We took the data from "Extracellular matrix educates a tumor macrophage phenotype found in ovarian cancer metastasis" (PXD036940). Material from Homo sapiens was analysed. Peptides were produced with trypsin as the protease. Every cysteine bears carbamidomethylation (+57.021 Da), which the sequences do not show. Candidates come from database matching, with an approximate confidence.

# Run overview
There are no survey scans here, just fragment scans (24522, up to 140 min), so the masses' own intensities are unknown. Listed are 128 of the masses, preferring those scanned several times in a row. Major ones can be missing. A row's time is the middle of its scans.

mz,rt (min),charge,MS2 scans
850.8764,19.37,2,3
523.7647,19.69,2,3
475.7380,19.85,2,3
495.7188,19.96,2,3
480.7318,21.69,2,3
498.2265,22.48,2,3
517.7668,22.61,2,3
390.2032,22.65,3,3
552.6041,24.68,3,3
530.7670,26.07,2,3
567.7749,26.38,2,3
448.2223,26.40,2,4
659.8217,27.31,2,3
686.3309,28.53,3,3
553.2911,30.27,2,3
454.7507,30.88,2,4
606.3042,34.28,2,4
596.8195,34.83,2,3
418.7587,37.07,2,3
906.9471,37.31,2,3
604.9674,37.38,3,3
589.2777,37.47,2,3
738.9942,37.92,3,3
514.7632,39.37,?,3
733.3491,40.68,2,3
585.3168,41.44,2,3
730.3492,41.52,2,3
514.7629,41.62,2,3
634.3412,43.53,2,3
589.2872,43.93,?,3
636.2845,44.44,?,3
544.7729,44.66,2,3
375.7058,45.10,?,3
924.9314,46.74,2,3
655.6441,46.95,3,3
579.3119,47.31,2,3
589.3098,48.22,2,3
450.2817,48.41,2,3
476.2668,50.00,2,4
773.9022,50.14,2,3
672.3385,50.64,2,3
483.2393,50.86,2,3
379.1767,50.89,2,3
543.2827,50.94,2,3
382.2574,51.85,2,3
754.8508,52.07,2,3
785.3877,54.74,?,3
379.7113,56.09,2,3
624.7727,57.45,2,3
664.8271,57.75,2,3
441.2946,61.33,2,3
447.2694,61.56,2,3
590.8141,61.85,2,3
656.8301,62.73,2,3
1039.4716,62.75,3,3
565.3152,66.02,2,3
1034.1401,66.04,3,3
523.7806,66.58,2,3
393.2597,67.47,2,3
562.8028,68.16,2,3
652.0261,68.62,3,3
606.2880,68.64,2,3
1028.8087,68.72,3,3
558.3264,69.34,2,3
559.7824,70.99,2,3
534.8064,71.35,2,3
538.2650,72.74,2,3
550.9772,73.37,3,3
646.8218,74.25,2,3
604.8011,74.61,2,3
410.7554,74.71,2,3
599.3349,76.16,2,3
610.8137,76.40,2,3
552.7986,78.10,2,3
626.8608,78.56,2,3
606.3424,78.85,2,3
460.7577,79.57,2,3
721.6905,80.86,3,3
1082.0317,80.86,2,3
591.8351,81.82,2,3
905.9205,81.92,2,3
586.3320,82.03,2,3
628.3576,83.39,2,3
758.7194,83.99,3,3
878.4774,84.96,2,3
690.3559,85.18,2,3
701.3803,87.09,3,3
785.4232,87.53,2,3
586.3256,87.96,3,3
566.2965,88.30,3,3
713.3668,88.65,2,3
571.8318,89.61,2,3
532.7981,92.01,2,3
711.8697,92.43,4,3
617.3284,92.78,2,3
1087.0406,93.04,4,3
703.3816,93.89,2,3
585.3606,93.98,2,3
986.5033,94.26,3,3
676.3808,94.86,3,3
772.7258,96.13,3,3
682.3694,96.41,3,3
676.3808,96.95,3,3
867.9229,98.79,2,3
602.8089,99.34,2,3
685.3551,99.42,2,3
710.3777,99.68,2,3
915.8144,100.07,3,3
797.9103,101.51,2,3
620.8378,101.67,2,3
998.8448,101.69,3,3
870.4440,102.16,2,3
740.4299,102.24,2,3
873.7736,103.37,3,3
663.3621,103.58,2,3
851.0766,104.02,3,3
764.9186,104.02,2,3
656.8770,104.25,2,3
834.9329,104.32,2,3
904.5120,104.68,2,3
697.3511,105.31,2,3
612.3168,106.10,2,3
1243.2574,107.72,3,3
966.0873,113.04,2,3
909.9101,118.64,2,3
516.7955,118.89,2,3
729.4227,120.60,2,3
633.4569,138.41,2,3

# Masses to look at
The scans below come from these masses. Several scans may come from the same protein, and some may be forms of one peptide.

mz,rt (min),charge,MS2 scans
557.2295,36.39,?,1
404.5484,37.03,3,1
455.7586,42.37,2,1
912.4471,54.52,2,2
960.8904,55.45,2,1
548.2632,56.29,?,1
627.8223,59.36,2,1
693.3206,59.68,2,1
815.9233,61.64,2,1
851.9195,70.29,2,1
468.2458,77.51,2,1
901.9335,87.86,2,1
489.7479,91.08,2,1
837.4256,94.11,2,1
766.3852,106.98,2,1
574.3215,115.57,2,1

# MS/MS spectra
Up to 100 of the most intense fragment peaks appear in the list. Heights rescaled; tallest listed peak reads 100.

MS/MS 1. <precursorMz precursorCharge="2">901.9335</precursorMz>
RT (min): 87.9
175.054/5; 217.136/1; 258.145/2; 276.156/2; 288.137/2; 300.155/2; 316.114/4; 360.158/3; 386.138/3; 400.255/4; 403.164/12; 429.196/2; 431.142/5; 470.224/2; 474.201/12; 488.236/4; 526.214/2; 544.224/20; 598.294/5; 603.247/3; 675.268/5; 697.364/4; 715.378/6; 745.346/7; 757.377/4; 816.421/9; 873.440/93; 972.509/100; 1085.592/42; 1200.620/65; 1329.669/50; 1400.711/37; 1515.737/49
Interpretation: (carb)-MLDAEDIVGTARPDEK, high, 85%
Source protein: Alpha-actinin-1 (ACTN1, P12814)
Peak labels: 972.509 -> y_9; 873.440 -> y_8; 1200.620 -> y_11; 1329.669 -> y_12; 1515.737 -> y_14; 1085.592 -> y_10; 1400.711 -> y_13; 474.201 -> b_4; 403.164 -> b_3; 816.421 -> y_7; 715.378 -> y_6; 431.142 -> internal DAED; 175.054 -> b_1; 697.364 -> y_6-18; 488.236 -> y_4; 316.114 -> internal DAE; 603.247 -> b_5; 300.155 -> internal LDA; 258.145 -> y_2-18; 288.137 -> b_2; 470.224 -> y_4-18; 429.196 -> internal LDAE; 276.156 -> y_2

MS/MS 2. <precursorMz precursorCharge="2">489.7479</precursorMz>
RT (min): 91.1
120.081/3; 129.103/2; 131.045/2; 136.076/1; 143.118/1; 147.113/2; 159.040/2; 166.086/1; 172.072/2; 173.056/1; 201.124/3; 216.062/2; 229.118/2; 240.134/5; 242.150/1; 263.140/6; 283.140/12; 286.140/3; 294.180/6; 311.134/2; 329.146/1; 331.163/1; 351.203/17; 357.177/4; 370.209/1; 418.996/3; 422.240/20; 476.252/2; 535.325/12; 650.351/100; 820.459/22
Interpretation: (carb)-DGIDLAGFK, high, 85%
Source protein: Collagen alpha-1(XIV) chain (COL14A1, Q05707)
Peak labels: 650.351 -> y_6; 820.459 -> y_8; 422.240 -> y_4; 351.203 -> y_3; 535.325 -> y_5; 294.180 -> y_2; 357.177 -> internal DLAG; 286.140 -> internal GID; 120.081 -> imm. F; 201.124 -> internal ID-28; 216.062 -> b_2; 159.040 -> b_1; 131.045 -> a_1; 229.118 -> internal ID; 311.134 -> b_3-18; 147.113 -> y_1; 129.103 -> y_1-18; 329.146 -> b_3; 242.150 -> internal LAG

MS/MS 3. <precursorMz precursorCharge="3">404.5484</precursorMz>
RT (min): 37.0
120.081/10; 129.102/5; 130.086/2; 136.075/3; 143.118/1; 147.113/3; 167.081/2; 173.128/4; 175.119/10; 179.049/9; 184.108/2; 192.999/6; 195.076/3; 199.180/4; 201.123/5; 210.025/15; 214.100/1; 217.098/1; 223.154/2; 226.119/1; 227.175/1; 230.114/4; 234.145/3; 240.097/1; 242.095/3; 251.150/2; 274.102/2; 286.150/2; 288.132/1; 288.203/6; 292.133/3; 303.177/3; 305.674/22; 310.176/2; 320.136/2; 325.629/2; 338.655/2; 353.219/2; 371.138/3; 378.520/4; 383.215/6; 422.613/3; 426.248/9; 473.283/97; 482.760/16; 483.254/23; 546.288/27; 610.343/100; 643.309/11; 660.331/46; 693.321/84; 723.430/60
Interpretation: TQQMLHGLQR, very high, 99%
Source protein: Double-strand-break repair protein rad21 homolog (RAD21, O60216)
Peak labels: 610.343 -> y_5; 473.283 -> y_4; 723.430 -> y_6; 483.254 -> y_8-17^2; 305.674 -> y_5^2; 175.119 -> y_1; 230.114 -> b_2; 303.177 -> y_2; 286.150 -> y_2-17; 223.154 -> internal LH-28; 251.150 -> internal LH

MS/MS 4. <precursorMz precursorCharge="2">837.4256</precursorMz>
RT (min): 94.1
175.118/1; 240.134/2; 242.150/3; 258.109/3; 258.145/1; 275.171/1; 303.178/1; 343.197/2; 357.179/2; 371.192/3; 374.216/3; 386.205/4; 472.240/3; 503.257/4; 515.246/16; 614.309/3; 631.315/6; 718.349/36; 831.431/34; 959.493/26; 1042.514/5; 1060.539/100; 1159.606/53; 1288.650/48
Interpretation: (carb)-TLQEVTQLSQEAQR, high, 90%
Source protein: Trifunctional enzyme subunit alpha, mitochondrial (HADHA, P40939)
Peak labels: 1060.539 -> y_9; 1159.606 -> y_10; 1288.650 -> y_11; 718.349 -> y_6; 831.431 -> y_7; 959.493 -> y_8; 515.246 -> b_4; 631.315 -> y_5; 503.257 -> y_4; 386.205 -> b_3; 374.216 -> y_3; 258.109 -> internal QE; 371.192 -> internal LQE; 614.309 -> b_5; 242.150 -> internal LQ; 240.134 -> b_2-18; 343.197 -> internal TQL; 357.179 -> internal QEV; 175.118 -> y_1; 303.178 -> y_2; 258.145 -> b_2

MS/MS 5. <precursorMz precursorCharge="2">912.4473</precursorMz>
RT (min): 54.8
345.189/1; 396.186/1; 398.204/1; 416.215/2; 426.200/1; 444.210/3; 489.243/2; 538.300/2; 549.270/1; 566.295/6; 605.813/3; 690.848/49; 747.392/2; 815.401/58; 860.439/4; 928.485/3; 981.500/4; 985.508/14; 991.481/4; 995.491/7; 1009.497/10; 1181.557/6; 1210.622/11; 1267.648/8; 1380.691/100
Interpretation: GDTGLP(ox)GPQGIP(ox)GGVGSP(ox)GR, low, 40%
Source protein: Collagen alpha-1(XIV) chain (COL14A1, Q05707), if the peptide is right
Peak labels: 1380.691 -> y_15; 815.401 -> y_9; 690.848 -> y_15^2; 985.508 -> y_11; 1210.622 -> y_13; 1009.497 -> b_11; 1267.648 -> y_14; 566.295 -> internal P(ox)GPQGI; 991.481 -> b_11-18; 981.500 -> a_11; 605.813 -> y_13^2; 928.485 -> y_10; 444.210 -> b_5; 747.392 -> y_16^2; 489.243 -> y_5; 416.215 -> a_5; 396.186 -> internal P(ox)GPQ; 345.189 -> y_3; 426.200 -> b_5-18

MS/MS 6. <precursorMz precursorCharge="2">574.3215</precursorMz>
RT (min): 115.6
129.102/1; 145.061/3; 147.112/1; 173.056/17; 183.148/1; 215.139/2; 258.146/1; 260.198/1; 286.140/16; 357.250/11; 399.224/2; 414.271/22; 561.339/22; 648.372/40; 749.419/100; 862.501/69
Interpretation: (carb)-ELLTSFGPLK, high, 90%
Source protein: Splicing factor U2AF 65 kDa subunit (U2AF2, P26368)
Peak labels: 749.419 -> y_7; 862.501 -> y_8; 648.372 -> y_6; 561.339 -> y_5; 414.271 -> y_4; 173.056 -> b_1; 286.140 -> b_2; 357.250 -> y_3; 145.061 -> a_1; 399.224 -> b_3; 215.139 -> internal LT; 147.112 -> y_1; 260.198 -> y_2; 258.146 -> a_2; 129.102 -> y_1-18

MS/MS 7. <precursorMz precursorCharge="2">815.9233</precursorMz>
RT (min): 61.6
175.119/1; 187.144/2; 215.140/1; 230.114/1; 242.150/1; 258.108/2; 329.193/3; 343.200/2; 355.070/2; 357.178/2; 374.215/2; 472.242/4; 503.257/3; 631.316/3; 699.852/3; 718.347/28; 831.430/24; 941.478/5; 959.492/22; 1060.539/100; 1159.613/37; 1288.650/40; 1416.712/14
Against scan 4, the neutral mass is about 43.00 Da lighter. Recurring here: that scan's y_4, y_5, y_6, y_7, y_8, y_9, y_10 and y_11. Moved by the same mass: scan 4's b_2 to 215.140, b_3 to 343.200, b_4 to 472.242.
Interpretation: TLQEVTQLSQEAQR, very high, 99%
Source protein: Trifunctional enzyme subunit alpha, mitochondrial (HADHA, P40939)
Peak labels: 1060.539 -> y_9; 1288.650 -> y_11; 1159.613 -> y_10; 718.347 -> y_6; 831.430 -> y_7; 959.492 -> y_8; 1416.712 -> y_12; 941.478 -> y_8-18; 472.242 -> b_4; 699.852 -> y_12-18^2; 631.316 -> y_5; 503.257 -> y_4; 258.108 -> internal QE; 343.200 -> b_3; 187.144 -> a_2; 374.215 -> y_3; 357.178 -> internal QEV; 215.140 -> b_2; 175.119 -> y_1; 242.150 -> internal LQ; 230.114 -> internal TQ

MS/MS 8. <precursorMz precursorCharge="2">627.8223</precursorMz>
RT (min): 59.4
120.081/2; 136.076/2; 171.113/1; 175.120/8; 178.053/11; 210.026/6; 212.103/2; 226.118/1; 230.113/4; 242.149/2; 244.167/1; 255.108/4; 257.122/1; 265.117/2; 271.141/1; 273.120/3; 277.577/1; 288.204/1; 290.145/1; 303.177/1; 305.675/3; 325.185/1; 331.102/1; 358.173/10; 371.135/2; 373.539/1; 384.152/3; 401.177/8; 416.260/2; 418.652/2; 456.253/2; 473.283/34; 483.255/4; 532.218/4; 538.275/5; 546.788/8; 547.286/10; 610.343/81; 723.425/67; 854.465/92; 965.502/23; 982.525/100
Relative to scan 3, this peptide measures about 43.01 Da heavier. Recurring here: scan 3's y_1, y_2, y_4, y_5, y_5^2 and y_6. Shifted by that mass: that scan's b_2 to 273.120.
Interpretation: (carb)-TQQMLHGLQR, high, 85%
Source protein: Double-strand-break repair protein rad21 homolog (RAD21, O60216)
Peak labels: 982.525 -> y_8; 854.465 -> y_7; 610.343 -> y_5; 723.425 -> y_6; 473.283 -> y_4; 965.502 -> y_8-17; 547.286 -> y_9-17^2; 175.120 -> y_1; 401.177 -> b_3; 483.255 -> y_8-17^2; 532.218 -> b_4; 255.108 -> b_2-18; 384.152 -> b_3-17; 273.120 -> b_2; 305.675 -> y_5^2; 416.260 -> y_3; 456.253 -> y_4-17; 242.149 -> internal LQ; 257.122 -> internal QQ; 303.177 -> y_2; 171.113 -> internal GL

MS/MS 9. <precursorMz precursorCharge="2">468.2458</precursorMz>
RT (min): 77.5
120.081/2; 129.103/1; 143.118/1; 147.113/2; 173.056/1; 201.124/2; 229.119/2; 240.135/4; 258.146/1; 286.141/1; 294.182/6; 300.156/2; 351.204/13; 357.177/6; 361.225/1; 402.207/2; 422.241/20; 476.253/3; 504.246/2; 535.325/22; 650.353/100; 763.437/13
Against scan 2, the neutral mass is about 43.00 Da lighter. The peaks in common include scan 2's y_1, y_2, y_3, y_4, y_5 and y_6. Moved by the same mass: that scan's b_2 to 173.056, b_3 to 286.141.
Interpretation: DGIDLAGFK, very high, 99%
Source protein: Collagen alpha-1(XIV) chain (COL14A1, Q05707)
Peak labels: 650.353 -> y_6; 535.325 -> y_5; 422.241 -> y_4; 351.204 -> y_3; 763.437 -> y_7; 357.177 -> internal DLAG; 294.182 -> y_2; 229.119 -> internal ID; 147.113 -> y_1; 201.124 -> internal ID-28; 300.156 -> internal DLA; 120.081 -> imm. F; 173.056 -> b_2; 258.146 -> a_3; 129.103 -> y_1-18; 286.141 -> b_3

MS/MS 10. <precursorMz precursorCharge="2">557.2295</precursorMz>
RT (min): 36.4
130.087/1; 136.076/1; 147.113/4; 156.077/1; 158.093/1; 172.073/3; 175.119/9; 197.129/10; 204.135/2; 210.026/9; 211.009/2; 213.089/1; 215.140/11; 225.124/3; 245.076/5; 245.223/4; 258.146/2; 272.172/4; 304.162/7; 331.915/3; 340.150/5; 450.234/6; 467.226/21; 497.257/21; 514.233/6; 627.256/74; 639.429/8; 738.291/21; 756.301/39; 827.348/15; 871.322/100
Interpretation: ELDECYER, very high, 99%
Source protein: Inhibitor of growth protein 1 (ING1, Q9UK53)
Peak labels: 871.322 -> y_6; 627.256 -> y_4; 756.301 -> y_5; 467.226 -> y_3; 738.291 -> y_5-18; 215.140 -> a_2; 175.119 -> y_1; 304.162 -> y_2; 340.150 -> b_3-18; 245.076 -> internal DE; 225.124 -> b_2-18; 136.076 -> imm. Y; 158.093 -> y_1-17

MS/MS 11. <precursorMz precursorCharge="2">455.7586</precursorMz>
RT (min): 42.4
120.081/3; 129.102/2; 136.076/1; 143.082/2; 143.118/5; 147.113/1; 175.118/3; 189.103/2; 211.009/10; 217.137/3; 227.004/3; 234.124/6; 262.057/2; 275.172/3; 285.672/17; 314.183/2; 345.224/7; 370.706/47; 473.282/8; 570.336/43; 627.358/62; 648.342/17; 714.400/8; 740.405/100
Interpretation: GLP(ox)GPP(ox)GRK, moderate, 75%
Source protein: Collagen alpha-4(IV) chain (COL4A4, P53420), if the peptide is right
Peak labels: 740.405 -> y_7; 627.358 -> y_6; 370.706 -> y_7^2; 570.336 -> y_5; 285.672 -> y_5^2; 473.282 -> y_4; 143.118 -> a_2; 314.183 -> y_6^2; 129.102 -> y_1-18; 147.113 -> y_1

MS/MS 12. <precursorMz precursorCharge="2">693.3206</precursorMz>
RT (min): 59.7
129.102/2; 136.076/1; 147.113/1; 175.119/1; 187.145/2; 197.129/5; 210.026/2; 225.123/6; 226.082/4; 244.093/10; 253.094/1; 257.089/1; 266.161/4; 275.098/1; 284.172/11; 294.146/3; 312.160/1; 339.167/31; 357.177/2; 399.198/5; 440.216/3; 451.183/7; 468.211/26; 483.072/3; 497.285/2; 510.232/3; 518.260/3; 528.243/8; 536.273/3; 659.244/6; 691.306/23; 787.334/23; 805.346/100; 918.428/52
Interpretation: (pyro)-QLNEINYEDHK, very high, 99%
Source protein: Complement factor B (CFB, P00751)
Peak labels: 805.346 -> y_6; 918.428 -> y_7; 339.167 -> b_3; 468.211 -> b_4; 787.334 -> y_6-18; 691.306 -> y_5; 284.172 -> y_2; 244.093 -> internal NE; 528.243 -> y_4; 451.183 -> b_4-17; 225.123 -> b_2; 197.129 -> a_2; 399.198 -> y_3; 266.161 -> y_2-18; 226.082 -> internal NE-18; 440.216 -> a_4; 510.232 -> y_4-18; 357.177 -> internal LNE; 129.102 -> y_1-18; 147.113 -> y_1; 253.094 -> internal DH; 136.076 -> imm. Y

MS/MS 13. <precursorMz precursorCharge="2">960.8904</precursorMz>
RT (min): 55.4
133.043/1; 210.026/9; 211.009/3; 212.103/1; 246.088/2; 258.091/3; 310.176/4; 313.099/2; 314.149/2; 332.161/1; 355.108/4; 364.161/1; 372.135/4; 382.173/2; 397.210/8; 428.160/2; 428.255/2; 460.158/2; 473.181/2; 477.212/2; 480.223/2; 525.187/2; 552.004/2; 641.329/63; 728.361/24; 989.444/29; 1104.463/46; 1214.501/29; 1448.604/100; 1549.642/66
Interpretation: NPCTSEQN(deam)CTSPFSYK, high, 95%
Source protein: Integrin beta-1 (ITGB1, P05556)
Peak labels: 1448.604 -> y_12; 1549.642 -> y_13; 641.329 -> y_5; 1104.463 -> y_9; 989.444 -> y_8; 1214.501 -> y_10-18; 728.361 -> y_6; 397.210 -> y_3; 372.135 -> b_3; 355.108 -> b_3-17; 310.176 -> y_2; 258.091 -> internal PC; 473.181 -> b_4; 314.149 -> internal SPF-18; 332.161 -> internal SPF; 133.043 -> imm. C(cam); 212.103 -> b_2

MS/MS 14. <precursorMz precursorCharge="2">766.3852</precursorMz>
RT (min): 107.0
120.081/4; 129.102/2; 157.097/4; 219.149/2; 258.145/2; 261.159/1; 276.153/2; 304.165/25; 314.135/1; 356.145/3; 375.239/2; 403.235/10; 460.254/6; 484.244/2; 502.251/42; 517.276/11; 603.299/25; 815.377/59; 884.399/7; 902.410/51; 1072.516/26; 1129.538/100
Interpretation: (carb)-IFVGGLSPDTPEEK, high, 90%
Source protein: Heterogeneous nuclear ribonucleoprotein D0 (HNRNPD, Q14103)
Peak labels: 1129.538 -> y_11; 815.377 -> y_7; 902.410 -> y_8; 502.251 -> y_4; 1072.516 -> y_10; 304.165 -> b_2; 603.299 -> y_5; 517.276 -> b_5; 403.235 -> b_3; 884.399 -> y_8-18; 460.254 -> b_4; 157.097 -> b_1; 120.081 -> imm. F; 356.145 -> internal PEE; 484.244 -> y_4-18; 129.102 -> a_1; 258.145 -> y_2-18; 276.153 -> y_2; 375.239 -> a_3; 314.135 -> internal PDT

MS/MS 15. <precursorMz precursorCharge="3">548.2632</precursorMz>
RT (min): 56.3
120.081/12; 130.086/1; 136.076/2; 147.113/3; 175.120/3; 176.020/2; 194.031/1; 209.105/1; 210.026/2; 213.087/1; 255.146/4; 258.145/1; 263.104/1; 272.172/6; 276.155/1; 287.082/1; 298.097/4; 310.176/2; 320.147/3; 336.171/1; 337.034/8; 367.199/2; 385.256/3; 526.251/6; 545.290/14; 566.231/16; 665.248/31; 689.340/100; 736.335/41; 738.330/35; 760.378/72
Interpretation: AHNQDLGFAGSCLPR, very high, 99%
Source protein: Collagen alpha-6(IV) chain (COL4A6, Q14031)
Peak labels: 689.340 -> y_6; 760.378 -> y_7; 736.335 -> b_7; 566.231 -> b_5; 545.290 -> y_4; 120.081 -> imm. F; 272.172 -> y_2; 255.146 -> y_2-17; 175.120 -> y_1; 385.256 -> y_3; 336.171 -> y_6-18^2; 209.105 -> b_2

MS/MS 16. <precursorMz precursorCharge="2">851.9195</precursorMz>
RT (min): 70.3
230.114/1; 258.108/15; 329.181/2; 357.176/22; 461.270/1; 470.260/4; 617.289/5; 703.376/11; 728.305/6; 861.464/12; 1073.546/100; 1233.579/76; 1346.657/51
Interpretation: (carb)-DVVICPDASLEDAKK, low, 40%
Source protein: Parkinson disease protein 7 (PARK7, Q99497), if the peptide is right
Peak labels: 1073.546 -> y_10; 1233.579 -> y_11; 1346.657 -> y_12; 357.176 -> b_3; 258.108 -> b_2; 861.464 -> y_8; 617.289 -> y_11^2; 470.260 -> b_4; 329.181 -> a_3; 461.270 -> y_4; 230.114 -> a_2

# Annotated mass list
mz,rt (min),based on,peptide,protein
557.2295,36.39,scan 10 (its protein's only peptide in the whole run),ELDECYER,ING1 (rests on one peptide)
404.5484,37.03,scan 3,TQQMLHGLQR,RAD21
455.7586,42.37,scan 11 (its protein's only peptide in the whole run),GLP(ox)GPP(ox)GRK (uncertain),"COL4A4, if the peptide is right (rests on one peptide)"
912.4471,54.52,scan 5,GDTGLP(ox)GPQGIP(ox)GGVGSP(ox)GR (only a guess),"COL14A1, if the peptide is right"
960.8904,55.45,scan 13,NPCTSEQN(deam)CTSPFSYK,ITGB1
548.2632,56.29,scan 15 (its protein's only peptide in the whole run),AHNQDLGFAGSCLPR,COL4A6 (rests on one peptide)
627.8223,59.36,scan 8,(carb)-TQQMLHGLQR,RAD21
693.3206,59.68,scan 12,(pyro)-QLNEINYEDHK,CFB
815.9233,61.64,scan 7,TLQEVTQLSQEAQR,HADHA
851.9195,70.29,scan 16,(carb)-DVVICPDASLEDAKK (only a guess),"PARK7, if the peptide is right"
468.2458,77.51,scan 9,DGIDLAGFK,COL14A1
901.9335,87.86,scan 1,(carb)-MLDAEDIVGTARPDEK,ACTN1
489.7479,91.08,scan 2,(carb)-DGIDLAGFK,COL14A1
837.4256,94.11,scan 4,(carb)-TLQEVTQLSQEAQR,HADHA
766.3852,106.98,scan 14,(carb)-IFVGGLSPDTPEEK,HNRNPD
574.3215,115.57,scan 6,(carb)-ELLTSFGPLK,U2AF2